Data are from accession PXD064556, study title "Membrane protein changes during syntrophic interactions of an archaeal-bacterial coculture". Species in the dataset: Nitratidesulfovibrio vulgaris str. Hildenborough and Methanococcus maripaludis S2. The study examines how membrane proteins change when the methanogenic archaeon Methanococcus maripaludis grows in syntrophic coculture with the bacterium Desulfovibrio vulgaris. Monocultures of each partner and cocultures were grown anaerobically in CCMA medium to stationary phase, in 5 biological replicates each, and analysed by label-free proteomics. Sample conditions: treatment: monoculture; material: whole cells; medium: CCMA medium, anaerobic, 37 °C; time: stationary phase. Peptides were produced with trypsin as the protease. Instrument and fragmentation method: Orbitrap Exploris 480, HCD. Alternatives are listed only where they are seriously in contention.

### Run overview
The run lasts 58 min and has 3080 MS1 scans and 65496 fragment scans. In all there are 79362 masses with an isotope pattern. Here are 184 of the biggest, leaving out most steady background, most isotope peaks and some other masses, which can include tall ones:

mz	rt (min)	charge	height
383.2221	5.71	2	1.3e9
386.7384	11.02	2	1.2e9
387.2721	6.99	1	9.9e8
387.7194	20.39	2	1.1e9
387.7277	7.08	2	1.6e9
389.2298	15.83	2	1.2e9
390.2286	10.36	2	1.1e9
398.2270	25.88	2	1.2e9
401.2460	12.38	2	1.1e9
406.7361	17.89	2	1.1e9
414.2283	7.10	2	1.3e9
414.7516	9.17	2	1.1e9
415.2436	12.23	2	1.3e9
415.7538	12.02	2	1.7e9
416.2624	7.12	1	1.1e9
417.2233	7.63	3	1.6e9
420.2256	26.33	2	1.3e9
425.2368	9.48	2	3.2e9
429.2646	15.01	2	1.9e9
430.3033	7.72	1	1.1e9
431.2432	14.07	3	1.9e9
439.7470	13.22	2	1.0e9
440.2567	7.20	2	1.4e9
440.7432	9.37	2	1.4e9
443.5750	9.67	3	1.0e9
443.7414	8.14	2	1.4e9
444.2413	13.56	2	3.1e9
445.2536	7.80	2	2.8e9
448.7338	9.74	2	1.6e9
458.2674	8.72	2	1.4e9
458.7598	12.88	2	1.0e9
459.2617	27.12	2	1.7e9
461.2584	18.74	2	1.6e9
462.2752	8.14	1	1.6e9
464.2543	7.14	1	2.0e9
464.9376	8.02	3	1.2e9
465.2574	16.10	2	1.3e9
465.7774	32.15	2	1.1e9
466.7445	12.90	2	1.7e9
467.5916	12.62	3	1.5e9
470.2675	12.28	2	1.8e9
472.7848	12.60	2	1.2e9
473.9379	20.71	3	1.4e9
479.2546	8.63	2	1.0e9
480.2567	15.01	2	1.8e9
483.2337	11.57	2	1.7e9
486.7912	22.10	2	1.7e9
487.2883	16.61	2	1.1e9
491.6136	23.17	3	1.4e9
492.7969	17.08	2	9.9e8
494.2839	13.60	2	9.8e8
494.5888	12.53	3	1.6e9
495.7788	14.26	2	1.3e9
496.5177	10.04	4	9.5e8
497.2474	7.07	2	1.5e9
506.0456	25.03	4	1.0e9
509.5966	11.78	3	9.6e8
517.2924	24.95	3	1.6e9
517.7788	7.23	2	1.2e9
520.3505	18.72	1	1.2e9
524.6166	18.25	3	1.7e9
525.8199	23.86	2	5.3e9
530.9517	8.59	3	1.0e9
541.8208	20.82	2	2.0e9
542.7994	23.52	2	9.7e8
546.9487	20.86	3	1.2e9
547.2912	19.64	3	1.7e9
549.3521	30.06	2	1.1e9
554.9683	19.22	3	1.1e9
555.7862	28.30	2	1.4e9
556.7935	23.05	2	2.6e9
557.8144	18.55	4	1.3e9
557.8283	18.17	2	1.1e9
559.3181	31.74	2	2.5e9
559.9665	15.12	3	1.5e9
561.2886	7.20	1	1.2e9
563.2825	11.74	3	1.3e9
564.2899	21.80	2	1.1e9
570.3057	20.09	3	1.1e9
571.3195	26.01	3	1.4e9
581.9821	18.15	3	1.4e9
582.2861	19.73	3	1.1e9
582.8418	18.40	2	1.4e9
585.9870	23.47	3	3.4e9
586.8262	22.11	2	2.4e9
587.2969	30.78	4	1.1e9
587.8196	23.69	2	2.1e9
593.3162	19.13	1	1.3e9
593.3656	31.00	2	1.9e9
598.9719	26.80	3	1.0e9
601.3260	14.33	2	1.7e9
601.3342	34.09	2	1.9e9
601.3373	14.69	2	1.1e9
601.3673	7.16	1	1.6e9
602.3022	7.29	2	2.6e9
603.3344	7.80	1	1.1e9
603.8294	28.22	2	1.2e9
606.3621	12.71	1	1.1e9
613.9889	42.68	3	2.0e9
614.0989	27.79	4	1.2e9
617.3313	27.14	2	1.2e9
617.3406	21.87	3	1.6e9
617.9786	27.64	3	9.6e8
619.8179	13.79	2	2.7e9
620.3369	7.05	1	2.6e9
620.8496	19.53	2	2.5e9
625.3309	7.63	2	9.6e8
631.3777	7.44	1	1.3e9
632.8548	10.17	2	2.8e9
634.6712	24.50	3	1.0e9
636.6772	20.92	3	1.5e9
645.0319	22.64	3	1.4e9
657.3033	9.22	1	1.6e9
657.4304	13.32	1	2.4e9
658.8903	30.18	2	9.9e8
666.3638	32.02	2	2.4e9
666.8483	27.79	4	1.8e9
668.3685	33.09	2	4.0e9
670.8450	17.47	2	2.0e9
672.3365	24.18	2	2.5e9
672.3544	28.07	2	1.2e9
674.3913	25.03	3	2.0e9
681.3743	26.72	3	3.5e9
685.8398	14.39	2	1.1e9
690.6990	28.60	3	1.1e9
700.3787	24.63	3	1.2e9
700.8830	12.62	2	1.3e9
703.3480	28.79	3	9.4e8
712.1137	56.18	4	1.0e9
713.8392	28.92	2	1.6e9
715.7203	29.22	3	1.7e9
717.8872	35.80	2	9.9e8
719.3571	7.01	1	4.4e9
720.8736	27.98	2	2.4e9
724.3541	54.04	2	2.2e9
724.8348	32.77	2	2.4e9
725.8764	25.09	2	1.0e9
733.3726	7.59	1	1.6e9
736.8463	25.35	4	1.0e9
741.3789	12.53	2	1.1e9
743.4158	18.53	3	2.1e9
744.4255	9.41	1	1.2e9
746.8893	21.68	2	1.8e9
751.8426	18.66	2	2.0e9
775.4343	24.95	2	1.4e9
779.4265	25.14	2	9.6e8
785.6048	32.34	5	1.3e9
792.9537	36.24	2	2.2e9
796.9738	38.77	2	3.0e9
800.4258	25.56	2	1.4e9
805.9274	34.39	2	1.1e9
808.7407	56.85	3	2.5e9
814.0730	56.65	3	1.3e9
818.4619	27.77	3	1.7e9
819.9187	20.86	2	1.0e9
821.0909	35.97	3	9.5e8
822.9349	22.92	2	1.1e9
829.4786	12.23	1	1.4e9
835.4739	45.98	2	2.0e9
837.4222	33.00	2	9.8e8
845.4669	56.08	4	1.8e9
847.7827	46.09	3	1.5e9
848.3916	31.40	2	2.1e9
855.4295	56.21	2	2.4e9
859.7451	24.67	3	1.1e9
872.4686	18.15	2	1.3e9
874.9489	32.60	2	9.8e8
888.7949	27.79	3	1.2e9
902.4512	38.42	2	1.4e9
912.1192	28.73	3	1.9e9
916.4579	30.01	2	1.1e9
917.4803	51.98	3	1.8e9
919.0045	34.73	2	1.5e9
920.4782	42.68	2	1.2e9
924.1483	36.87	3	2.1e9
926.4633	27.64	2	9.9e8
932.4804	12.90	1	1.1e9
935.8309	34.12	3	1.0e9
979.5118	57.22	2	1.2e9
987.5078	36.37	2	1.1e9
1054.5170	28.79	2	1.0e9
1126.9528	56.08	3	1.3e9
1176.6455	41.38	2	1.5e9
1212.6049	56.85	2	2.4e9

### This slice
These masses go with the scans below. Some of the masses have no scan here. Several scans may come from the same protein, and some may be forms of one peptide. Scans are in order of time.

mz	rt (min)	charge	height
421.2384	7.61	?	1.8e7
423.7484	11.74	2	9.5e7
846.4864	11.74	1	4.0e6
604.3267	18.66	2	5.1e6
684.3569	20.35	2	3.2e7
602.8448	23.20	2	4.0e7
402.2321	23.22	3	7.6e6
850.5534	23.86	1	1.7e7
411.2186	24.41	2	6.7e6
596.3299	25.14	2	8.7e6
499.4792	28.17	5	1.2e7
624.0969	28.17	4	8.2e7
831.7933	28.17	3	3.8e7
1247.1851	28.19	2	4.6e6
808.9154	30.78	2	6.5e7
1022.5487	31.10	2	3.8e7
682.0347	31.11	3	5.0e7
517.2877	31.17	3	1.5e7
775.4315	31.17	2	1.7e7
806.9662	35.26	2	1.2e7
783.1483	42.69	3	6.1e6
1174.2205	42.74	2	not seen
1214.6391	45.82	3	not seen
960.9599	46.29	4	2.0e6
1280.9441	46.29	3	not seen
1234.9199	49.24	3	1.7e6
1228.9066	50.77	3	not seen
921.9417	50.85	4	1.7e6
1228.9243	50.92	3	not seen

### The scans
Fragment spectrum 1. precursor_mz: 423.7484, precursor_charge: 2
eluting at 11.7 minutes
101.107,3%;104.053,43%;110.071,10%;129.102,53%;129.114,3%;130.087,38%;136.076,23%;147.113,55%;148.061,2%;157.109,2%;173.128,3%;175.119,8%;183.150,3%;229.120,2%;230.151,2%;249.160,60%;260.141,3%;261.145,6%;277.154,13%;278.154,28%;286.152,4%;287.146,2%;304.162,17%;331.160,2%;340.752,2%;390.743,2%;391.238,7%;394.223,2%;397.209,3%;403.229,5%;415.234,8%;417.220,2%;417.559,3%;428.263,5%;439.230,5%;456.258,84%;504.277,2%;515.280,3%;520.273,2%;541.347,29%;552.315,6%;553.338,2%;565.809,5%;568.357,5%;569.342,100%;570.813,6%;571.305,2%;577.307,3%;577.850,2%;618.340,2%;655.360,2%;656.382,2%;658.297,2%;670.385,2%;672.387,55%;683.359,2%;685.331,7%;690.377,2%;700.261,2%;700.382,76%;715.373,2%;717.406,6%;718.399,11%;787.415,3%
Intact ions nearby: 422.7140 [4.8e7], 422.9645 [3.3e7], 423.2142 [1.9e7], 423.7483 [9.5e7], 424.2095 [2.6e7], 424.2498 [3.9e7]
Ion assignments:
y1 147.113
y2 278.154
y3 391.238
y5 577.307
b4 456.258
b5 569.342
b6 700.382
y1-H2O 129.102
y1-NH3 130.087
y2-H2O 260.141
b4-NH3 439.230
b5-NH3 552.315
b6-NH3 683.359
a1 129.114
a4 428.263
a5 541.347
a6 672.387
prec-NH3++ 415.234
imm. K 101.107
imm. M 104.053
Potential peptides:
  RIGEIMK (confidence 95%)
Protein: DNA-directed RNA polymerase subunit Rpo3 (rpo3, A0A7J9P4R7)

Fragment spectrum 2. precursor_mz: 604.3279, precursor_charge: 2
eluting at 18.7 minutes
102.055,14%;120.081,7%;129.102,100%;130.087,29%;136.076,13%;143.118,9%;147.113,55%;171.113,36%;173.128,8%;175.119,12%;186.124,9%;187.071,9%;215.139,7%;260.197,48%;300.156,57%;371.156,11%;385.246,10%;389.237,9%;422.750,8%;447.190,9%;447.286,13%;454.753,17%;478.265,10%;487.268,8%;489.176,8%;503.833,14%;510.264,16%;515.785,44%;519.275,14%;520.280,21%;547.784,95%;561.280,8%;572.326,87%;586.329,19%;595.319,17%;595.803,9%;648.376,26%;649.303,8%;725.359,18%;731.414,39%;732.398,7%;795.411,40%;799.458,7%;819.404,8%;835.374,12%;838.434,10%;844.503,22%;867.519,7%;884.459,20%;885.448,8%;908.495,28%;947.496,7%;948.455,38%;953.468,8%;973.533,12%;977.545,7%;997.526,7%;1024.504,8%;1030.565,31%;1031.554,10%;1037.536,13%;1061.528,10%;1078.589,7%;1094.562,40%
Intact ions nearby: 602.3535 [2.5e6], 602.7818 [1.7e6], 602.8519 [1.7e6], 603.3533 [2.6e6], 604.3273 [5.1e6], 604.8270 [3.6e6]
Ion assignments:
y1 147.113
y2 260.197
y3 389.237
y4 520.280
y5 648.376
y6 795.411
y7 908.495
y7++ 454.753
y8 1037.536
y8++ 519.275
y9 1094.562
y9++ 547.784
b2 171.113
b3 300.156
b7 819.404
b8 948.455
y1-H2O 129.102
y1-NH3 130.087
y6-CH4SO 731.414
y7-CH4SO 844.503
y7-CH4SO++ 422.750
y8-H2O++ 510.264
y9-CH4SO 1030.565
y9-CH4SO++ 515.785
b8-CH4SO 884.459
a2 143.118
prec-CH4SO++ 572.326
prec-H2O++ 595.319
internal GE 187.071
internal GEIM(+15.99) 447.190
imm. E 102.055
Potential peptides:
  IGEIM(+15.99)KMELK (confidence 99%)
Protein: DNA-directed RNA polymerase subunit Rpo3 (rpo3, A0A7J9P4R7)

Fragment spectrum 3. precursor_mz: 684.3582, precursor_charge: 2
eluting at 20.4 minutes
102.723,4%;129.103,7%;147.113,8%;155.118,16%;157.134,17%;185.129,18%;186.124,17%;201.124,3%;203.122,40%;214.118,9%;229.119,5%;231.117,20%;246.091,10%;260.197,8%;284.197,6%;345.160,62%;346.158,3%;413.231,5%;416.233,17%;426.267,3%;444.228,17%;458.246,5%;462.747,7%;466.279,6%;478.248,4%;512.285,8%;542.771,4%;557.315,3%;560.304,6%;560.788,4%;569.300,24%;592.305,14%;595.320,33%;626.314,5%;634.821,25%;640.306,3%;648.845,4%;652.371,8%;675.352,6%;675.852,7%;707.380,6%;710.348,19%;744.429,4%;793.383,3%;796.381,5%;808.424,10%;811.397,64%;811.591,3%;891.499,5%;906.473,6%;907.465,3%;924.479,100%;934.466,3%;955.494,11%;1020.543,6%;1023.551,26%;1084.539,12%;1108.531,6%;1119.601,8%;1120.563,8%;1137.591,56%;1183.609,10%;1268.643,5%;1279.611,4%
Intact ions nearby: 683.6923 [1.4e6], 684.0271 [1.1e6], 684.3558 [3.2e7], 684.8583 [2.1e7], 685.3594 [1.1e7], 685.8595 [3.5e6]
Ion assignments: none made
Potential peptides: not identified
Seems to contain ions of: AIVEFTGKM(+15.99)DLK, charge 2, m/z 684.37; its peaks: y1 147.113, b2 185.129, y2 260.197, b3 284.197, b5 560.304, y6 707.380, y7 808.424, y8 955.494, y9 1084.539, b10 1108.531, y10 1183.609

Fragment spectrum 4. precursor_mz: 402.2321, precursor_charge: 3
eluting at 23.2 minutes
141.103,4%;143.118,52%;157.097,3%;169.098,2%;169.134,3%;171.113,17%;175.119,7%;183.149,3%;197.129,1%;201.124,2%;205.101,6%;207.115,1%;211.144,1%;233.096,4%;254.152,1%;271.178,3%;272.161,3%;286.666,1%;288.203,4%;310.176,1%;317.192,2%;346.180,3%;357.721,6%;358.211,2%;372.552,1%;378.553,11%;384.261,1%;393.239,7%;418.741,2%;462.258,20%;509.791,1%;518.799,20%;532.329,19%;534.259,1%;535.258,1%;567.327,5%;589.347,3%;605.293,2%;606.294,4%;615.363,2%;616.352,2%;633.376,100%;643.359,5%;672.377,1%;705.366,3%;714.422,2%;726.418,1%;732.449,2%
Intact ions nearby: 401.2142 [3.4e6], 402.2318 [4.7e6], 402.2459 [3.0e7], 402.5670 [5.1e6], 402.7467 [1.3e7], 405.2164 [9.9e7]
Ion assignments:
y1 175.119
y7++ 418.741
y8++ 462.258
y9++ 518.799
y10++ 567.327
y10+++ 378.553
b2 169.098
y6-NH3 672.377
y9-H2O++ 509.791
a2 141.103
Potential peptides:
  APLSFSSALRR (confidence 98%)
Protein: DNA-directed RNA polymerase subunit Rpo3 (rpo3, A0A7J9P4R7)
Probable second peptide in the scan: AVTMLIR, charge 2, m/z 402.25; its peaks: b2 171.113, b3 272.161, y2 288.203, y4 532.329, y5 633.376, y6 732.449

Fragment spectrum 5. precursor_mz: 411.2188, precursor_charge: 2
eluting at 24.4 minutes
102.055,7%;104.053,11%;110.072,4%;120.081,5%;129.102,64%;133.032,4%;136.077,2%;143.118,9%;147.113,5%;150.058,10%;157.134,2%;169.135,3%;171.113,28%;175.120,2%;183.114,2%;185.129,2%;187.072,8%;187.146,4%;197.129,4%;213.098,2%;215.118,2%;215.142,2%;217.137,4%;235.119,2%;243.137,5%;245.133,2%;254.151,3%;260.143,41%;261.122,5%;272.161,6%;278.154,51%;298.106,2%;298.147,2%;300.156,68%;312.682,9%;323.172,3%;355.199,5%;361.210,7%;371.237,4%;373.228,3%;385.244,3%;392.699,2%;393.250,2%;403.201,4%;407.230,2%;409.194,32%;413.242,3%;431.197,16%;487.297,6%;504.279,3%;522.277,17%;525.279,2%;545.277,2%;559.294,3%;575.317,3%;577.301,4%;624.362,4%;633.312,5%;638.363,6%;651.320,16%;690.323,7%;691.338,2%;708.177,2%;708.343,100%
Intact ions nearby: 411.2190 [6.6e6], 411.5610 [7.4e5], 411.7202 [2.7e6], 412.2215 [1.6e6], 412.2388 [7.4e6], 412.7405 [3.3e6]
Compared with scan 2, the neutral mass is about 386.22 Da lighter. Recurring here: that scan's b2 and b3. Shifted by that mass: scan 2's y6 to 409.194 (y3 here), y7 to 522.277 (y4 here), y8 to 651.320 (y5 here), y9 to 708.343 (y6 here).
Ion assignments:
y1 150.058
y2 278.154
y3 409.194
y4 522.277
y5 651.320
y6 708.343
b2 171.113
b3 300.156
b4 413.242
y2-H2O 260.143
y5-H2O 633.312
a2 143.118
a3 272.161
a4 385.244
internal GE 187.072
internal IM-CO 217.137
internal EI 243.137
internal IM 245.133
internal IMK 373.228
internal GEIM 431.197
imm. E 102.055
imm. M 104.053
Potential peptides:
  IGEIMKM (confidence 99%)
Protein: DNA-directed RNA polymerase subunit Rpo3 (rpo3, A0A7J9P4R7)

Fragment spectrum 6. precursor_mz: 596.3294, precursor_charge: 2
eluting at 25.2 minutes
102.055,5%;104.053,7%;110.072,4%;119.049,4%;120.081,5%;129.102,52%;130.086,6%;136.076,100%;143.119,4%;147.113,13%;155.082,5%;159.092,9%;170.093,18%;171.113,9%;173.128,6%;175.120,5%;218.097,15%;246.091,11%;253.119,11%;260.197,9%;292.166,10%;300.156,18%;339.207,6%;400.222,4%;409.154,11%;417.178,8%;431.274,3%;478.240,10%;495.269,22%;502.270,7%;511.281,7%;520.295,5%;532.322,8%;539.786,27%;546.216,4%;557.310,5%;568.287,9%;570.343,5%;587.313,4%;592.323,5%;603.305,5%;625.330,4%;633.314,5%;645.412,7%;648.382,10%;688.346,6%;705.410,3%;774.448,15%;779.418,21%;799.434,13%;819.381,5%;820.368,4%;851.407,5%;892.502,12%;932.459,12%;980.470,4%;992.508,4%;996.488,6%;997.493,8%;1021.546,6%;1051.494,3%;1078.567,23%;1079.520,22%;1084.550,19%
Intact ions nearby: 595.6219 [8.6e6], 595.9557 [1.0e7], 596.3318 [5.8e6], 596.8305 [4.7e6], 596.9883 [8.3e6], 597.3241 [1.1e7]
Against scan 2, this peptide measures about 16.00 Da lighter. Shared peaks include that scan's b2, b3, y1, y2 and y5. Shifted by that mass, divided by the ion's charge: that scan's b8 to 932.459, y6 to 779.418, y7 to 892.502, y8 to 1021.546, y8++ to 511.281.
Ion assignments:
y1 147.113
y2 260.197
y5 648.382
y6 779.418
y7 892.502
y8 1021.546
y8++ 511.281
y9 1078.567
y9++ 539.786
b2 171.113
b3 300.156
b8 932.459
y1-H2O 129.102
y1-NH3 130.086
y4-H2O 502.270
a2 143.119
imm. E 102.055
imm. M 104.053
Potential peptides:
  IGEIMKMELK (confidence 99%)
Protein: DNA-directed RNA polymerase subunit Rpo3 (rpo3, A0A7J9P4R7)

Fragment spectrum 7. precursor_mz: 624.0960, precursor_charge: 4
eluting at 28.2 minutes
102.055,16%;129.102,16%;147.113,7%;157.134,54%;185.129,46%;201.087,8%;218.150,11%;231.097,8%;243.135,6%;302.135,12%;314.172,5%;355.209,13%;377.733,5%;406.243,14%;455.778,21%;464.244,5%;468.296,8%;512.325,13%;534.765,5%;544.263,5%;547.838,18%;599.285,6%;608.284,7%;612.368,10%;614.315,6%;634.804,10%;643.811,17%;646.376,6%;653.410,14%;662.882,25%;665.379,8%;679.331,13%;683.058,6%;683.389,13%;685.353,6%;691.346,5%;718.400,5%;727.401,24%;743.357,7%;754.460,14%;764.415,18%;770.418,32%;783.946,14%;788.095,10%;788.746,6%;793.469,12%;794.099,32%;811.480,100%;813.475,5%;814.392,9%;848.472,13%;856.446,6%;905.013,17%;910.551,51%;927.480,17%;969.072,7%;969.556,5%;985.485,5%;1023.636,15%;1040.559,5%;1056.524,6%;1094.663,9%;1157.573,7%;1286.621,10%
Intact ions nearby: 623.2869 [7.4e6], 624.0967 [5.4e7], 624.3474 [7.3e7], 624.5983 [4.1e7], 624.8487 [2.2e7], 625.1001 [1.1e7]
Ion assignments:
y1 147.113
y2 218.150
y3 355.209
y4 468.296
y6 653.410
y7 754.460
y7++ 377.733
y8 811.480
y8++ 406.243
y9 910.551
y9++ 455.778
y10 1023.636
y10++ 512.325
y11 1094.663
y11++ 547.838
y12++ 612.368
y13++ 662.882
y14++ 727.401
y15++ 783.946
y16++ 848.472
y17++ 905.013
y18+++ 646.376
y21+++ 770.418
y22+++ 794.099
b2 185.129
b3 314.172
b6 685.353
b8 927.480
b8++ 464.244
b9 1040.559
y1-H2O 129.102
y8-H2O 793.469
y14-H2O++ 718.400
b12-H2O++ 691.346
a2 157.134
internal AE 201.087
internal ET 231.097
internal LE 243.135
internal TEA 302.135
imm. E 102.055
Potential peptides:
  LAEDQKLELETEALVGTGKIHAK (confidence 99%)
Protein: DNA-directed RNA polymerase subunit Rpo3 (rpo3, A0A7J9P4R7)

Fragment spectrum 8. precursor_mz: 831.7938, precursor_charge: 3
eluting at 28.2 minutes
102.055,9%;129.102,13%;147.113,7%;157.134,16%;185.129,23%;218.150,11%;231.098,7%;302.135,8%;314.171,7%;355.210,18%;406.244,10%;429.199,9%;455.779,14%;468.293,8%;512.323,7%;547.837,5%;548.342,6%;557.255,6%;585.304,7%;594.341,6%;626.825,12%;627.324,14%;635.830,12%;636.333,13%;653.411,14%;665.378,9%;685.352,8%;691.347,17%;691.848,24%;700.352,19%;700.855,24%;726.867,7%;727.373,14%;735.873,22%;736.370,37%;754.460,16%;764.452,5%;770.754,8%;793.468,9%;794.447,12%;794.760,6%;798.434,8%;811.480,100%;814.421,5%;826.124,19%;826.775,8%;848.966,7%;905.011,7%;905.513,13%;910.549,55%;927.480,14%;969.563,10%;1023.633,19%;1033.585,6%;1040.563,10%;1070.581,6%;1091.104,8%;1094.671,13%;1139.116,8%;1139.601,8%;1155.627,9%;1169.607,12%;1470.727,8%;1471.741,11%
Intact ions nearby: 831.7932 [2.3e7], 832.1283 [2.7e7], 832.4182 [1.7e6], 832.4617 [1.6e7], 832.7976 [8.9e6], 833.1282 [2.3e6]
The same neutral mass as scan 7, in a different charge state and at about the same time. Recurring here: that scan's y8++, y9, y9++, y10, y10++, y11, y11++ and y17++.
Ion assignments:
y1 147.113
y2 218.150
y3 355.210
y4 468.293
y6 653.411
y7 754.460
y8 811.480
y8++ 406.244
y9 910.549
y9++ 455.779
y10 1023.633
y10++ 512.323
y11 1094.671
y11++ 547.837
y17++ 905.011
b2 185.129
b3 314.171
b4 429.199
b5 557.255
b6 685.352
b7 798.434
b8 927.480
b9 1040.563
b10 1169.607
b10++ 585.304
b11++ 635.830
b12++ 700.352
b13 1470.727
b13++ 735.873
y1-H2O 129.102
y8-H2O 793.468
y8-NH3 794.447
b11-H2O++ 626.825
b11-NH3++ 627.324
b12-H2O++ 691.347
b13-H2O++ 726.867
a2 157.134
prec-NH3+++ 826.124
internal ET 231.098
internal TEA 302.135
imm. E 102.055
y11++ 13C 548.342
b11++ 13C 636.333
b12-H2O++ 13C 691.848
b12++ 13C 700.855
b13++ 13C 736.370
y17++ 13C 905.513
b13 13C 1471.741
Potential peptides:
  LAEDQKLELETEALVGTGKIHAK (confidence 99%)
Protein: DNA-directed RNA polymerase subunit Rpo3 (rpo3, A0A7J9P4R7)

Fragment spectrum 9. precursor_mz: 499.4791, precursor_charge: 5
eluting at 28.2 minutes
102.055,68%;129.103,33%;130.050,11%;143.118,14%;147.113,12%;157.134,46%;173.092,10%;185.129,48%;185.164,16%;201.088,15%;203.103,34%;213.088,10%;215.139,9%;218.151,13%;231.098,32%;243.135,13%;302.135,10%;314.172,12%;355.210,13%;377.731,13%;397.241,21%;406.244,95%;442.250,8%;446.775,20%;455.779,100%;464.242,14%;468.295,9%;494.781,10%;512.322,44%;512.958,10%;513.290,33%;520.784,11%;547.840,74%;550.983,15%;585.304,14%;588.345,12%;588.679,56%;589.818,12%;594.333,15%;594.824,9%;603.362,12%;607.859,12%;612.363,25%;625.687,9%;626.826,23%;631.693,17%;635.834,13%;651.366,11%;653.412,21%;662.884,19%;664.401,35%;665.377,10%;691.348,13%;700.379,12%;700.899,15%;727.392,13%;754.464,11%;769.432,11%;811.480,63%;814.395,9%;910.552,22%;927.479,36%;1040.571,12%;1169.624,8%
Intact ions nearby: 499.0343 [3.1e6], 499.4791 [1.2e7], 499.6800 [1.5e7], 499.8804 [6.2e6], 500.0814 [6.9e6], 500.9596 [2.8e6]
Same neutral mass as scan 8, in a different charge state and at about the same time. Shared peaks include that scan's y6, y7, y8, y8++, y9, y9++, y10++ and y11++.
Ion assignments:
y1 147.113
y2 218.151
y3 355.210
y4 468.295
y6 653.412
y7 754.464
y7++ 377.731
y8 811.480
y8++ 406.244
y9 910.552
y9++ 455.779
y10++ 512.322
y11++ 547.840
y12++ 612.363
y13++ 662.884
b2 185.129
b3 314.172
b8 927.479
b8++ 464.242
b9 1040.571
b9++ 520.784
b10 1169.624
b10++ 585.304
b11++ 635.834
y1-H2O 129.103
y8-H2O++ 397.241
y9-H2O++ 446.775
y12-H2O++ 603.362
b11-H2O++ 626.826
b12-H2O++ 691.348
a2 157.134
internal AE-CO 173.092
internal AE 201.088
internal ET-CO 203.103
internal ET-H2O 213.088
internal LE-CO 215.139
internal ET 231.098
internal LE 243.135
internal TEA 302.135
imm. E 102.055
Potential peptides:
  LAEDQKLELETEALVGTGKIHAK (confidence 99%)
Protein: DNA-directed RNA polymerase subunit Rpo3 (rpo3, A0A7J9P4R7)

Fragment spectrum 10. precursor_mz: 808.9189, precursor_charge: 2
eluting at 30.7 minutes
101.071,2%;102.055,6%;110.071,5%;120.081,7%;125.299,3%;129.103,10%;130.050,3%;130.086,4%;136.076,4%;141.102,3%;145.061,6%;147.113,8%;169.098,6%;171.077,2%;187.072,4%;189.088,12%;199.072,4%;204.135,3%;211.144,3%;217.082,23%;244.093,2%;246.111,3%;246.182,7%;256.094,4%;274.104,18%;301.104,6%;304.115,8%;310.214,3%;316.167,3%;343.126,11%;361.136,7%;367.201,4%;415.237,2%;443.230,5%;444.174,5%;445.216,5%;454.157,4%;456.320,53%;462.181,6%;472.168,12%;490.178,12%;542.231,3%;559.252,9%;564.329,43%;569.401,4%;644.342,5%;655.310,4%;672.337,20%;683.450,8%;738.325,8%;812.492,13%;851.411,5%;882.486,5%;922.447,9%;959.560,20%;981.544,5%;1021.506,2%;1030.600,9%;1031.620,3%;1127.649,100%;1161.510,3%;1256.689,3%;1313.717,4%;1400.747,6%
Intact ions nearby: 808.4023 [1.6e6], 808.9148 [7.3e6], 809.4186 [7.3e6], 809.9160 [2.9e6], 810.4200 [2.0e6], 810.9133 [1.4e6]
Ion assignments:
y1 147.113
y2 246.182
y4 456.320
y5 569.401
y6 683.450
y7 812.492
y8 959.560
y9 1030.600
y10 1127.649
y10++ 564.329
y11 1256.689
y12 1313.717
y13 1400.747
b2 217.082
b3 304.115
b4 361.136
b5 490.178
b11 1161.510
y1-H2O 129.103
y1-NH3 130.086
b2-H2O 199.072
b4-H2O 343.126
b5-H2O 472.168
a2 189.088
internal PA-CO 141.102
internal SG 145.061
internal PA 169.098
internal GE 187.072
internal IP 211.144
internal EN 244.093
internal ESG-H2O 256.094
internal ESG 274.104
internal PIV 310.214
internal PAF 316.167
internal PAFEN 559.252
internal PAFENI 672.337
imm. E 102.055
imm. F 120.081
Potential peptides:
  SESGEPAFENIPIVK (confidence 99%)
Protein: DNA-directed RNA polymerase subunit Rpo3 (rpo3, A0A7J9P4R7)

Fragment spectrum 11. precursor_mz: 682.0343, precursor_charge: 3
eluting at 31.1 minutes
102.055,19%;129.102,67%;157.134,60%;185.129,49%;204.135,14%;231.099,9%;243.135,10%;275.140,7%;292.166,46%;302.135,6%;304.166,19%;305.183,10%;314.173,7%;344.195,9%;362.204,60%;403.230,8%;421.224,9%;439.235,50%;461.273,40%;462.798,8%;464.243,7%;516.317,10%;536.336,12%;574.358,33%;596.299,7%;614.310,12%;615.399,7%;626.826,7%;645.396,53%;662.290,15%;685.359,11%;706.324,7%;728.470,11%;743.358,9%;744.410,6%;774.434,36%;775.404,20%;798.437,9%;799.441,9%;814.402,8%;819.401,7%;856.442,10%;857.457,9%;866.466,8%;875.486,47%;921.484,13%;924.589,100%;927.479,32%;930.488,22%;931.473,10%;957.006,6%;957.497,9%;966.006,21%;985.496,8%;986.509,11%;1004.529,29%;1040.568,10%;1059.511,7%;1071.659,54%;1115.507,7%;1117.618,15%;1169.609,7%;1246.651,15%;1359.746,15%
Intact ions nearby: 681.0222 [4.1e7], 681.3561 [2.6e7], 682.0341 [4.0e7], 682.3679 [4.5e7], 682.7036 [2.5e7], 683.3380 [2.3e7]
Compared with scan 7, the neutral mass is about 449.27 Da lighter. Recurring here: that scan's b2, b3, b6, b8, b8++ and b9. Moved by the same mass: that scan's y6 to 204.135 (y2 here), y7 to 305.183 (y3 here), y8 to 362.204 (y4 here), y9 to 461.273 (y5 here), y10 to 574.358 (y6 here).
Ion assignments:
y2 204.135
y3 305.183
y4 362.204
y5 461.273
y6 574.358
y7 645.396
y8 774.434
y9 875.486
y10 1004.529
y11 1117.618
y12 1246.651
y13 1359.746
y17++ 930.488
y18++ 966.006
b2 185.129
b3 314.173
b6 685.359
b7 798.437
b8 927.479
b8++ 464.243
b9 1040.568
b10 1169.609
y1-H2O 129.102
y4-H2O 344.195
y10-H2O 986.509
y15-H2O++ 799.441
y17-H2O++ 921.484
y18-H2O++ 957.006
y18-NH3++ 957.497
b11-H2O++ 626.826
a2 157.134
internal ET 231.099
internal LE 243.135
internal TEA 302.135
imm. E 102.055
Potential peptides:
  LAEDQKLELETEALVGTGK (confidence 99%)
Protein: DNA-directed RNA polymerase subunit Rpo3 (rpo3, A0A7J9P4R7)
Probable second peptide in the scan: YKFPVLVIGGAAK, charge 2, m/z 681.91; its peaks: b2 292.166, y5 403.230, b3 439.235, y6 516.317, y8 728.470, y10 924.589, y11 1071.659

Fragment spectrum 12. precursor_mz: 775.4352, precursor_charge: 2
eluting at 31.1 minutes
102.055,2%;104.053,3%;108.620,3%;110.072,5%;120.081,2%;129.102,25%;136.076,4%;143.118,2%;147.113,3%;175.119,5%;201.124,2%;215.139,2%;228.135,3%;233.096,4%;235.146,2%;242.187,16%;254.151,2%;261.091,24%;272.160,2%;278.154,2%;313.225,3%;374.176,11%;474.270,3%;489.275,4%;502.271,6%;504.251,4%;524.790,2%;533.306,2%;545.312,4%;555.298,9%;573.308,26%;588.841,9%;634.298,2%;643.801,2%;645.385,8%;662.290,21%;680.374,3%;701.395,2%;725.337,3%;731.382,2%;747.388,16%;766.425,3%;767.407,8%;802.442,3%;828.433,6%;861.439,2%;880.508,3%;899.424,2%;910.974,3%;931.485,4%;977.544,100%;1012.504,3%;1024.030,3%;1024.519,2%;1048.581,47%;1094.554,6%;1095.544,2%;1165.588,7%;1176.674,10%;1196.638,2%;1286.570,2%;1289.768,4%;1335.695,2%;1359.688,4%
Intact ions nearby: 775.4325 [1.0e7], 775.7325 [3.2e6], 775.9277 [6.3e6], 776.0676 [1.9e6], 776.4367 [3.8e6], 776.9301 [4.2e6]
Ion assignments:
y1 175.119
y5 533.306
y6 680.374
y7 767.407
y9 977.544
y9++ 489.275
y10 1048.581
y10++ 524.790
y11 1176.674
y11++ 588.841
y12 1289.768
y12++ 645.385
b2 261.091
b3 374.176
b4 502.271
b5 573.308
y13-NH3++ 701.395
b5-H2O 555.298
a2 233.096
a5 545.312
prec-H2O++ 766.425
internal LS 201.124
internal LK 242.187
internal SAL-H2O 254.151
internal SAL 272.160
internal LKA 313.225
imm. E 102.055
imm. M 104.053
imm. F 120.081
Potential peptides:
  MELKAPLSFSSALR (confidence 90%)
Protein: DNA-directed RNA polymerase subunit Rpo3 (rpo3, A0A7J9P4R7)
Probable second peptide in the scan: DLGRDDLNIIAYHPGAVPEMK, charge 3, m/z 775.40; its peaks: y1 147.113, y2 278.154, y4 504.251, y7 731.382, y8 828.433, b8 899.424, b9 1012.504, b11 1196.638, b12 1359.688

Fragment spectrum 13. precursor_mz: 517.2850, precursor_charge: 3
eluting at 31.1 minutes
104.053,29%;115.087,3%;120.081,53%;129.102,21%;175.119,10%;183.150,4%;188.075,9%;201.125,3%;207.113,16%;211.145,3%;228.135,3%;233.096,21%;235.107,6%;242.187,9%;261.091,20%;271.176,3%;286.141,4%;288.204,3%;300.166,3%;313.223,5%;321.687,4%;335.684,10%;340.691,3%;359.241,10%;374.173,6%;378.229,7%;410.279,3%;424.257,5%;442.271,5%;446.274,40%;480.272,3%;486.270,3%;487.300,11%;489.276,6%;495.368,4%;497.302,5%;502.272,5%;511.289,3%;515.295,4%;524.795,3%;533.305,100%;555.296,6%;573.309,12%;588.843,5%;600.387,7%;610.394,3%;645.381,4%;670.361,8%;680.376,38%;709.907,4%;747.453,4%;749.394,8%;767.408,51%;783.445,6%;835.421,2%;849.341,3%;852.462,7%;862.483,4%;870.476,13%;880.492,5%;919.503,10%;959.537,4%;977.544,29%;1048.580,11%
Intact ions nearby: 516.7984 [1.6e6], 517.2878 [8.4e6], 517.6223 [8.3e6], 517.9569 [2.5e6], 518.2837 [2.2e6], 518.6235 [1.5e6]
The same neutral mass as scan 12, in a different charge state and at about the same time. The peaks in common include that scan's y6, y7, y9, y9++, y10, y10++, y11++ and y12++.
Ion assignments:
y1 175.119
y2 288.204
y3 359.241
y4 446.274
y5 533.305
y6 680.376
y6++ 340.691
y7 767.408
y8 880.492
y9 977.544
y9++ 489.276
y10 1048.580
y10++ 524.795
y11++ 588.843
y12++ 645.381
y13++ 709.907
b2 261.091
b3 374.173
b4 502.272
b5 573.309
b6 670.361
b6++ 335.684
b7 783.445
b8 870.476
y2-NH3 271.176
y5-H2O 515.295
y7-H2O 749.394
y8-H2O 862.483
y9-H2O 959.537
y9-H2O++ 480.272
b5-H2O 555.296
b8-H2O 852.462
a2 233.096
internal PL-CO 183.150
internal LS 201.125
internal SF-CO 207.113
internal PL 211.145
internal SF 235.107
internal LK 242.187
internal LKA 313.223
internal LKAP 410.279
imm. M 104.053
imm. F 120.081
Potential peptides:
  MELKAPLSFSSALR (confidence 99%)
Protein: DNA-directed RNA polymerase subunit Rpo3 (rpo3, A0A7J9P4R7)
Probable second peptide in the scan: IGDFLGVGVR, charge 2, m/z 516.80; its peaks: b3 286.141, y5 487.300, y6 600.387, y7 747.453, y9 919.503

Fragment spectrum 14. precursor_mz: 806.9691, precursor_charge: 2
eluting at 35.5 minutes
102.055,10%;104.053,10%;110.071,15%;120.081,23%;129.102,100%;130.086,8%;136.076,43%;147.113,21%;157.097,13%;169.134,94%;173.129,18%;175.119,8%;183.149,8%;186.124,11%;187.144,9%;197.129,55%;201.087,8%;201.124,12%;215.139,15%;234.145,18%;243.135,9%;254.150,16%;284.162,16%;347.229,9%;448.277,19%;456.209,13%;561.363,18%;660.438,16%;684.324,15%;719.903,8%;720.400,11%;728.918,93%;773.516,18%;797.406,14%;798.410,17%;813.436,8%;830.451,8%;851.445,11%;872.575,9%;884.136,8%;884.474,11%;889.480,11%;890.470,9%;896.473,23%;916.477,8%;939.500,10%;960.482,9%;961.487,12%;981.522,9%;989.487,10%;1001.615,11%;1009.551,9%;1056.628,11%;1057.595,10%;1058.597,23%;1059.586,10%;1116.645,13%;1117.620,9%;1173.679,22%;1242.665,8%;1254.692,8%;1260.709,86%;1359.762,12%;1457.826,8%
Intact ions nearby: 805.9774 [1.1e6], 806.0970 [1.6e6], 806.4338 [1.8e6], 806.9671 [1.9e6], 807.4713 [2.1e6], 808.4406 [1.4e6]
Ion assignments:
y1 147.113
y2 234.145
y3 347.229
y4 448.277
y5 561.363
y6 660.438
y7 773.516
y8 872.575
y9 1001.615
y10 1116.645
y11 1173.679
y12 1260.709
y13 1359.762
y14++ 728.918
b2 157.097
b3 254.150
y1-NH3 130.086
y14-H2O++ 719.903
y14-NH3++ 720.400
a2 129.102
internal VP-CO 169.134
internal IS-CO 173.129
internal LT-CO 187.144
internal VP 197.129
internal IS 201.124
internal LT 215.139
internal PVS 284.162
internal PVSGD 456.209
imm. E 102.055
Potential peptides:
  GVPVSGDEVIVLTISK (confidence 99%)
Protein: DNA-directed RNA polymerase subunit Rpo3 (rpo3, A0A7J9P4R7)

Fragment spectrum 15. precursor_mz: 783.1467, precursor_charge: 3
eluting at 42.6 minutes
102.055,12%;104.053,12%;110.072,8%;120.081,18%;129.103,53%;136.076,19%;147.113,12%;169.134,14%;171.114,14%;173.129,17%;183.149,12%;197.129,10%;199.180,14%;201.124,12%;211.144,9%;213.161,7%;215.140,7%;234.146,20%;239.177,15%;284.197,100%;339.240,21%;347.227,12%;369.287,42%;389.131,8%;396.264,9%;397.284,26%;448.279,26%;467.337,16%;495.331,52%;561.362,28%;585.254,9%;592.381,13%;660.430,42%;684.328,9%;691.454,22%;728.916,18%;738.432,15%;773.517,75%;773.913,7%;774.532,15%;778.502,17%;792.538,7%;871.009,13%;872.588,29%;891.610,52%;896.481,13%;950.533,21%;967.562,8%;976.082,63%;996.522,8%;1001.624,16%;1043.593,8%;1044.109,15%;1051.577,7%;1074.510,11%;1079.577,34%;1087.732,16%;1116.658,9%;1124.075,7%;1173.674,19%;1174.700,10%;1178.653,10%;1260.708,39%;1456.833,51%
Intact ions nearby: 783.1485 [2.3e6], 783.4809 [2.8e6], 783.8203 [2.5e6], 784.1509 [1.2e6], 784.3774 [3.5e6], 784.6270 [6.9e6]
Relative to scan 14, the neutral mass is about 734.49 Da heavier. Recurring here: that scan's y6, y7, y8, y9, y10, y11, y12 and y14++. Moved by the same mass: that scan's b2 to 891.610 (b9 here).
Ion assignments:
y1 147.113
y2 234.146
y3 347.227
y4 448.279
y5 561.362
y6 660.430
y7 773.517
y8 872.588
y9 1001.624
y10 1116.658
y11 1173.674
y12 1260.708
y14 1456.833
y14++ 728.916
y17++ 871.009
y19++ 976.082
b2 171.114
b3 284.197
b4 397.284
b8 792.538
b9 891.610
b11 1087.732
b15++ 738.432
y1-H2O 129.103
y19-NH3++ 967.562
b8-H2O 774.532
a4 369.287
internal VP-CO 169.134
internal IS-CO 173.129
internal IP-CO 183.149
internal VP 197.129
internal IS 201.124
internal IP 211.144
internal VI 213.161
internal LT 215.140
internal PIK 339.240
internal SGDE 389.131
internal PIKG 396.264
internal PIKGV 495.331
internal PVSGDE 585.254
internal PIKGVP 592.381
imm. E 102.055
Potential peptides:
  LGLIPIKGVPVSGDEVIVLTISK (confidence 99%)
Protein: DNA-directed RNA polymerase subunit Rpo3 (rpo3, A0A7J9P4R7)

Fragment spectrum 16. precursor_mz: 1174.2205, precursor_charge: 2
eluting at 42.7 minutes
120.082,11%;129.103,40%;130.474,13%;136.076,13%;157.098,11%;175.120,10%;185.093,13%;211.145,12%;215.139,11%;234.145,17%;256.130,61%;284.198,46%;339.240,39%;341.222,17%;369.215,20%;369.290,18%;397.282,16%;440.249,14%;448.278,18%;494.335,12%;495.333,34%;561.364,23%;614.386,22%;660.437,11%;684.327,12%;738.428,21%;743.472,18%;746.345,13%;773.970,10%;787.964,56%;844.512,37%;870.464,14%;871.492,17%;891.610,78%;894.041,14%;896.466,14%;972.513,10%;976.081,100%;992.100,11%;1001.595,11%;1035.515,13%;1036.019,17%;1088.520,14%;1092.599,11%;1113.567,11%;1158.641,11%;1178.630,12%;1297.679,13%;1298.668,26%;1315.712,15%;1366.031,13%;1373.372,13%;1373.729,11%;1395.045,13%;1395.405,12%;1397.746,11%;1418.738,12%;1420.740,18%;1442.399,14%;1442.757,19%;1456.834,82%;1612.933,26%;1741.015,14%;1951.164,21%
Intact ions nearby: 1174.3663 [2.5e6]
Same neutral mass as scan 15, at another charge and at about the same time. Recurring here: scan 15's b9, b15++, y2, y4, y5, y6, y14 and y19++.
Ion assignments:
y2 234.145
y4 448.278
y5 561.364
y6 660.437
y14 1456.834
y16 1612.933
y17 1741.015
y19 1951.164
y19++ 976.081
b3 284.198
b4 397.282
b5 494.335
b9 891.610
b15++ 738.428
b16++ 787.964
b17++ 844.512
b18++ 894.041
y1-H2O 129.103
b20-H2O++ 992.100
a4 369.290
internal GV 157.098
internal IP 211.145
internal LT 215.139
internal PIK 339.240
internal PIKGV 495.333
Potential peptides:
  LGLIPIKGVPVSGDEVIVLTISK (confidence 99%)
Protein: DNA-directed RNA polymerase subunit Rpo3 (rpo3, A0A7J9P4R7)

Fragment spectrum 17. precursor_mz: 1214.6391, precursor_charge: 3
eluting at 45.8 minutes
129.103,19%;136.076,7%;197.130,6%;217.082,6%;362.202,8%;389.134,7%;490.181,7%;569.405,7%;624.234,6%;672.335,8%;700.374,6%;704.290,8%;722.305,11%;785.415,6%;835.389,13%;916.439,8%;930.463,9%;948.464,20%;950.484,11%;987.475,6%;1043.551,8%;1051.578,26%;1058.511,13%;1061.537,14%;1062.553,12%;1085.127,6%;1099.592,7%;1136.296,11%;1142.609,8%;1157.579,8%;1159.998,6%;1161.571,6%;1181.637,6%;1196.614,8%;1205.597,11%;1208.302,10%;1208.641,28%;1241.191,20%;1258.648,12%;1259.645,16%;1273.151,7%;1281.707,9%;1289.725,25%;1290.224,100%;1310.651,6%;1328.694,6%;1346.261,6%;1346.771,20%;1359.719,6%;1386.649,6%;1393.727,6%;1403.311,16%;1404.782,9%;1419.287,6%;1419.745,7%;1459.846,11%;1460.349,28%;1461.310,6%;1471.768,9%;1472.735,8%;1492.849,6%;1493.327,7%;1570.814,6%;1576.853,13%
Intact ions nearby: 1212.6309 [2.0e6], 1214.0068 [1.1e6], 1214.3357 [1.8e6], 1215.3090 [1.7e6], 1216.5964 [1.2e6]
Compared with scan 10, the neutral mass is about 2025.07 Da heavier. Recurring here: scan 10's b2 and b5. Moved by the same mass, divided by the ion's charge: scan 10's y10++ to 1576.853 (y29++ here).
Ion assignments:
y4 362.202
y13 1359.719
y23++ 1241.191
y26++ 1419.287
y29++ 1576.853
y32+++ 1142.609
b2 217.082
b5 490.181
y1-H2O 129.103
y11-H2O 1099.592
y25-NH3++ 1346.261
prec-H2O+++ 1208.641
y25-NH3++ 13C 1346.771
Potential peptides:
  SESGEPAFENIPIVKLAEDQKLELETEALVGTGK (confidence 60%)
Protein: DNA-directed RNA polymerase subunit Rpo3 (rpo3, A0A7J9P4R7), if the peptide is right
Probable second peptide in the scan: YASEGDVLLIPGKVLGAGSLKVNVTVAAFSFSETAK, charge 3, m/z 1213.66; its peaks: y8 916.439, b9 948.464, y9 987.475, y10 1058.511, y11 1157.579, y15 1570.814

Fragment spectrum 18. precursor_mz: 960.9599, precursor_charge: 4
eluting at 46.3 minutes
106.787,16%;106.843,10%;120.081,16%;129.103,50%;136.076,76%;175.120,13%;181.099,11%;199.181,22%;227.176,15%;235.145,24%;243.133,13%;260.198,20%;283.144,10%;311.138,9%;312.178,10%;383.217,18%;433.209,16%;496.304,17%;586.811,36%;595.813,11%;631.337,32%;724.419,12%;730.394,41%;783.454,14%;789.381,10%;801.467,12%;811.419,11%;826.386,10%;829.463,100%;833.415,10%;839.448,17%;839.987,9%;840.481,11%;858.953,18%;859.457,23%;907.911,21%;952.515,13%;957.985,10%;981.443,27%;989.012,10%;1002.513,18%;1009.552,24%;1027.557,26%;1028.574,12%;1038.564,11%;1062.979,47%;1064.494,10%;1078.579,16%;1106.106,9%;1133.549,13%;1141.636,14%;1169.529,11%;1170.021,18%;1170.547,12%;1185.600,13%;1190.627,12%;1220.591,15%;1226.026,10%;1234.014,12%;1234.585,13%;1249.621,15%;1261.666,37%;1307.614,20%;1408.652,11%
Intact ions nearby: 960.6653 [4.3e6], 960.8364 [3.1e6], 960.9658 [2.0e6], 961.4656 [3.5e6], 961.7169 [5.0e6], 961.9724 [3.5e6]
Ion assignments:
y1 175.120
y2 312.178
y3 383.217
y4 496.304
y6 724.419
y7 839.448
y8 1002.513
y9 1133.549
y10 1220.591
y11 1307.614
y12 1408.652
y14++ 826.386
y15++ 907.911
y16++ 981.443
y17++ 1062.979
y19++ 1169.529
b6 730.394
b7 829.463
b9 1027.557
b10 1190.627
b10++ 595.813
b11 1261.666
b11++ 631.337
b15++ 858.953
b9-H2O 1009.552
b10-H2O++ 586.811
a7 801.467
internal IE 243.133
internal YF-CO 283.144
internal YF 311.138
internal PTYA 433.209
imm. F 120.081
imm. Y 136.076
b15++ 13C 859.457
y19++ 13C 1170.021
Potential peptides:
  RIMISEVPTYAIENVYFYENTSSMYDEVLAHR (confidence 90%)
Protein: DNA-directed RNA polymerase subunit Rpo3 (rpo3, A0A7J9P4R7)

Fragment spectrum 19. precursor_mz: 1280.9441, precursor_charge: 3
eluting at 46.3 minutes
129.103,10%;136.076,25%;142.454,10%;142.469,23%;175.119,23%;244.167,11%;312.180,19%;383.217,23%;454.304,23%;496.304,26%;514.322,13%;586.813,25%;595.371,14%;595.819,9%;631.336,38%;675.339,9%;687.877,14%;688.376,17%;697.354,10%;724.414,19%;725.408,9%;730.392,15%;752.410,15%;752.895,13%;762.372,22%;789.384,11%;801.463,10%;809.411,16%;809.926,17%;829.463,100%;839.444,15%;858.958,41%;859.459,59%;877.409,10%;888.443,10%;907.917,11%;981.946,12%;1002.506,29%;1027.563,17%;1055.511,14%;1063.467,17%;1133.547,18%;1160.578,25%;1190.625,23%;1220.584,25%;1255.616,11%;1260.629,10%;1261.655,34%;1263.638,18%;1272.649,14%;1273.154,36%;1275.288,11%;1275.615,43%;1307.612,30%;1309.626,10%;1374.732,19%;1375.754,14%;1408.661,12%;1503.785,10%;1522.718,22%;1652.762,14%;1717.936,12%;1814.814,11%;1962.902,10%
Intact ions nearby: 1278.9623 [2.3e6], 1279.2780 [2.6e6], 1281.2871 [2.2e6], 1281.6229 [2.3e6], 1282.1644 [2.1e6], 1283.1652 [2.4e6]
The same neutral mass as scan 18, in a different charge state and at about the same time. The peaks in common include scan 18's y6, y7, y8, y9, y10, y11, y12 and y15++.
Ion assignments:
y1 175.119
y2 312.180
y3 383.217
y4 496.304
y5 595.371
y6 724.414
y7 839.444
y8 1002.506
y9 1133.547
y10 1220.584
y11 1307.612
y12 1408.661
y13 1522.718
y15 1814.814
y15++ 907.917
b4 514.322
b6 730.392
b7 829.463
b9 1027.563
b10 1190.625
b10++ 595.819
b11 1261.655
b11++ 631.336
b12 1374.732
b12++ 687.877
b13 1503.785
b13++ 752.410
b14++ 809.411
b15++ 858.958
b10-H2O++ 586.813
prec-NH3+++ 1275.288
internal PTYAIE 675.339
imm. Y 136.076
b12++ 13C 688.376
b15++ 13C 859.459
prec-NH3+++ 13C 1275.615
Potential peptides:
  RIMISEVPTYAIENVYFYENTSSMYDEVLAHR (confidence 90%)
Protein: DNA-directed RNA polymerase subunit Rpo3 (rpo3, A0A7J9P4R7)

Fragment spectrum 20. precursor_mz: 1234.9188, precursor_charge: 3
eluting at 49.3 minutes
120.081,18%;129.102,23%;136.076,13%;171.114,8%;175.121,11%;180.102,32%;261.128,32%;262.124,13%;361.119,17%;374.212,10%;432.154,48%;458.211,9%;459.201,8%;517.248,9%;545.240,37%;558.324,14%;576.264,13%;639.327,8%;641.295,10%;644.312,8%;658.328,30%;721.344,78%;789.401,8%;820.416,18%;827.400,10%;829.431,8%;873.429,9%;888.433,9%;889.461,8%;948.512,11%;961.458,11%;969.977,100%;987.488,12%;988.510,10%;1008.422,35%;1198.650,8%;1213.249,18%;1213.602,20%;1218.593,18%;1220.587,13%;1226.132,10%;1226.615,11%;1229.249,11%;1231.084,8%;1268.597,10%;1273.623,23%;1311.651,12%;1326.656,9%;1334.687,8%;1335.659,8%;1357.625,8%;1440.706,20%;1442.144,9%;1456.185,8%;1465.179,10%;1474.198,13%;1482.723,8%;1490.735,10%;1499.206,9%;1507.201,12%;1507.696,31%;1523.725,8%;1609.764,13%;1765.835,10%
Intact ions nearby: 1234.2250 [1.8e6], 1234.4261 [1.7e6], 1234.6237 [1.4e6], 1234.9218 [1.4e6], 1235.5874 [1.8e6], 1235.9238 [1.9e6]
Ion assignments:
y7 829.431
y9 987.488
y12 1334.687
b13 1220.587
y1-H2O 129.102
b25-NH3++ 1268.597
prec-NH3+++ 1229.249
imm. F 120.081
imm. Y 136.076
Potential peptides:
  AGLKEGNFGAAFGNVDENMLEGFALYGTPEEVVEK (confidence 25%)
Protein: 5,10-methylenetetrahydromethanopterin reductase (mer, Q6M159), if the peptide is right

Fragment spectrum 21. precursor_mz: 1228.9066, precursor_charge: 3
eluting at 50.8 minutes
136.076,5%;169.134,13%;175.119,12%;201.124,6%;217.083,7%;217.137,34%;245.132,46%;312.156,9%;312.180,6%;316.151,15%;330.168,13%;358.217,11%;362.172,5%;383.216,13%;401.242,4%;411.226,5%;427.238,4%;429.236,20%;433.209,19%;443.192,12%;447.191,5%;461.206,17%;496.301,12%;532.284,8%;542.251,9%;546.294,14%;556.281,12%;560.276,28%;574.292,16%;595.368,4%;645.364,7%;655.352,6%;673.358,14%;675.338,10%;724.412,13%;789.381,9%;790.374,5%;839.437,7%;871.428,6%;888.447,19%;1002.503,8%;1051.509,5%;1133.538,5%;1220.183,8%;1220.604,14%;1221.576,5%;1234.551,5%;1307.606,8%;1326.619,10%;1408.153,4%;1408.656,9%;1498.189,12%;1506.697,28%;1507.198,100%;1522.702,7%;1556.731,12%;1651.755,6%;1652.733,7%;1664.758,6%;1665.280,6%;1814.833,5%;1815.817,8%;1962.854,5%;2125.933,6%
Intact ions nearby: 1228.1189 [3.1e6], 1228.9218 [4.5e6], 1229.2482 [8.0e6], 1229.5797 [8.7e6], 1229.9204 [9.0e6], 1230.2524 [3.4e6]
Relative to scan 19, this peptide measures about 156.11 Da lighter. Shared peaks include scan 19's y5, y6, y7, y8, y9, y11, y12 and y13. Moved by the same mass: that scan's b4 to 358.217 (b3 here), b6 to 574.292 (b5 here), b7 to 673.358 (b6 here).
Ion assignments:
y1 175.119
y2 312.180
y3 383.216
y4 496.301
y5 595.368
y6 724.412
y7 839.437
y8 1002.503
y9 1133.538
y11 1307.606
y12 1408.656
y13 1522.702
y14 1651.755
y25++ 1506.697
b2 245.132
b3 358.217
b5 574.292
b6 673.358
y25-NH3++ 1498.189
b4-H2O 427.238
b5-H2O 556.281
b6-H2O 655.352
a2 217.137
a5 546.294
a6 645.364
internal ISE-H2O 312.156
internal SEV 316.151
internal ISE 330.168
internal PTY 362.172
internal ISEV 429.236
internal PTYA 433.209
internal MISE 461.206
internal PTYAIE 675.338
imm. Y 136.076
Potential peptides:
  IMISEVPTYAIENVYFYENTSSMYDEVLAHR (confidence 90%)
Protein: DNA-directed RNA polymerase subunit Rpo3 (rpo3, A0A7J9P4R7)

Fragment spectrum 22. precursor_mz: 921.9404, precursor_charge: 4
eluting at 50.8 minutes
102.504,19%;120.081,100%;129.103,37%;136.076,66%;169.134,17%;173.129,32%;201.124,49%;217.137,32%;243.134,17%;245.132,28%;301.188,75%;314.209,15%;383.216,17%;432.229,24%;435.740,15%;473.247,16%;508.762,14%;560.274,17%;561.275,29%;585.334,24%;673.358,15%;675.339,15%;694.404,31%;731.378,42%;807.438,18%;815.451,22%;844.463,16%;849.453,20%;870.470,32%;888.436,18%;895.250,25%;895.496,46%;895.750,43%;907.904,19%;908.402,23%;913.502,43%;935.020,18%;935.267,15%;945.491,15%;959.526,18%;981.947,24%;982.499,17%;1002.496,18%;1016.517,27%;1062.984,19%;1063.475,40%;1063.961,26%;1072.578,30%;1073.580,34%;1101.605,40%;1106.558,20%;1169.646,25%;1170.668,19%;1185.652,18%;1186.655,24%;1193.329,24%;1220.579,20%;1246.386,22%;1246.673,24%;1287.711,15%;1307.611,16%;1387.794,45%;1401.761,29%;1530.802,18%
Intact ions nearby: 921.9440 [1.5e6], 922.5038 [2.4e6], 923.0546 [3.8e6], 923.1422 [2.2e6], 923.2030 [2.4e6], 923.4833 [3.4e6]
The same neutral mass as scan 21, at another charge and at about the same time. The peaks in common include that scan's b2, b6, y3, y8 and y11.
Ion assignments:
y3 383.216
y8 1002.496
y10 1220.579
y11 1307.611
y15++ 907.904
y17++ 1062.984
b2 245.132
b6 673.358
b9-H2O 1016.517
a2 217.137
internal PTYAIE 675.339
imm. F 120.081
imm. Y 136.076
y15++ 13C 908.402
Potential peptides:
  IMISEVPTYAIENVYFYENTSSMYDEVLAHR (confidence 90%)
Protein: DNA-directed RNA polymerase subunit Rpo3 (rpo3, A0A7J9P4R7)

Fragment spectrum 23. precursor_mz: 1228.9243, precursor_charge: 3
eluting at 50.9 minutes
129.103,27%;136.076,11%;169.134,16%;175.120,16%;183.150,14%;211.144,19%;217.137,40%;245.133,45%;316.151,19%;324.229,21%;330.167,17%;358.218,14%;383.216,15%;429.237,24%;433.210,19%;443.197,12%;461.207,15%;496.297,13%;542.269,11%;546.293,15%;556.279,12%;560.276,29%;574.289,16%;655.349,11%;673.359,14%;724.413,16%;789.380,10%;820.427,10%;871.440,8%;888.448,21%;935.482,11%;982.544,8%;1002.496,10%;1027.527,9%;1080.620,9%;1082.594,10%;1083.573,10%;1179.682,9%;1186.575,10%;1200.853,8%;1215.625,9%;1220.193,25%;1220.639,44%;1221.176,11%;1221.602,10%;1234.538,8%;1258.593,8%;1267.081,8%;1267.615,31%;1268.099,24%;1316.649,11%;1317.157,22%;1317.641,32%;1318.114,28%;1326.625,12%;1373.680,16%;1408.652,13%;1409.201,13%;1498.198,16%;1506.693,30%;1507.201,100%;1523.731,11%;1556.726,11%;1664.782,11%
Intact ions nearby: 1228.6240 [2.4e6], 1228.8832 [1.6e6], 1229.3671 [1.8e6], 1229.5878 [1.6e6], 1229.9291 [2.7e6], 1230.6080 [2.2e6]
Same neutral mass as scan 22, at another charge and at about the same time. Recurring here: scan 22's b2, b6, y3 and y8.
Ion assignments:
y1 175.120
y3 383.216
y4 496.297
y6 724.413
y8 1002.496
y12 1408.652
y25++ 1506.693
b2 245.133
b3 358.218
b5 574.289
b6 673.359
y25-NH3++ 1498.198
b5-H2O 556.279
b6-H2O 655.349
a2 217.137
a5 546.293
internal SEV 316.151
internal ISE 330.167
internal ISEV 429.237
internal PTYA 433.210
internal MISE 461.207
imm. Y 136.076
y25++ 13C 1507.201
Potential peptides:
  IMISEVPTYAIENVYFYENTSSMYDEVLAHR (confidence 90%)
Protein: DNA-directed RNA polymerase subunit Rpo3 (rpo3, A0A7J9P4R7)

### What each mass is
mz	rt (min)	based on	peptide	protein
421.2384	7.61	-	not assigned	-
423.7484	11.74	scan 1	RIGEIMK	rpo3
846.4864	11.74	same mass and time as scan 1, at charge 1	RIGEIMK	rpo3
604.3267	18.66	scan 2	IGEIM(+15.99)KMELK	rpo3
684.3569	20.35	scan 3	not assigned	-
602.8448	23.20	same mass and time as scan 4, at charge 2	APLSFSSALRR	rpo3
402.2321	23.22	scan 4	APLSFSSALRR	rpo3
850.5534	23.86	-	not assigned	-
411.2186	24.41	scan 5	IGEIMKM	rpo3
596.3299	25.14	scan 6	IGEIMKMELK	rpo3
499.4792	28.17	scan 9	LAEDQKLELETEALVGTGKIHAK	rpo3
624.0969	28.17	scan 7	LAEDQKLELETEALVGTGKIHAK	rpo3
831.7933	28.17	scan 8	LAEDQKLELETEALVGTGKIHAK	rpo3
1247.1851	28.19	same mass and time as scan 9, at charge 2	LAEDQKLELETEALVGTGKIHAK	rpo3
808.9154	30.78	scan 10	SESGEPAFENIPIVK	rpo3
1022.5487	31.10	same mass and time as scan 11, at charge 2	LAEDQKLELETEALVGTGK	rpo3
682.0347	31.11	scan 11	LAEDQKLELETEALVGTGK	rpo3
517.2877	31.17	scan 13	MELKAPLSFSSALR	rpo3
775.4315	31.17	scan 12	MELKAPLSFSSALR	rpo3
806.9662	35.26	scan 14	GVPVSGDEVIVLTISK	rpo3
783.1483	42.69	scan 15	LGLIPIKGVPVSGDEVIVLTISK	rpo3
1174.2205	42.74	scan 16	LGLIPIKGVPVSGDEVIVLTISK	rpo3
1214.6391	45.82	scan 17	SESGEPAFENIPIVKLAEDQKLELETEALVGTGK (uncertain)	rpo3, if the peptide is right
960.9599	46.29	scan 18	RIMISEVPTYAIENVYFYENTSSMYDEVLAHR	rpo3
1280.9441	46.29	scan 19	RIMISEVPTYAIENVYFYENTSSMYDEVLAHR	rpo3
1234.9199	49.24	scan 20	AGLKEGNFGAAFGNVDENMLEGFALYGTPEEVVEK (only a guess)	mer, if the peptide is right
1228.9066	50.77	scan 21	IMISEVPTYAIENVYFYENTSSMYDEVLAHR	rpo3
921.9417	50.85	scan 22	IMISEVPTYAIENVYFYENTSSMYDEVLAHR	rpo3
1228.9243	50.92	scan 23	IMISEVPTYAIENVYFYENTSSMYDEVLAHR	rpo3

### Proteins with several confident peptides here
- Scans 1, 2, 4, 5, 6, 7, 8, 9, 10, 11, 12, 13, 14, 15, 16, 18, 19, 21, 22 and 23: 12 peptides of DNA-directed RNA polymerase subunit Rpo3 (rpo3, A0A7J9P4R7). These scans cover residues 14-89 and 102-139 of its 198 residues. Scan 17 may belong here too.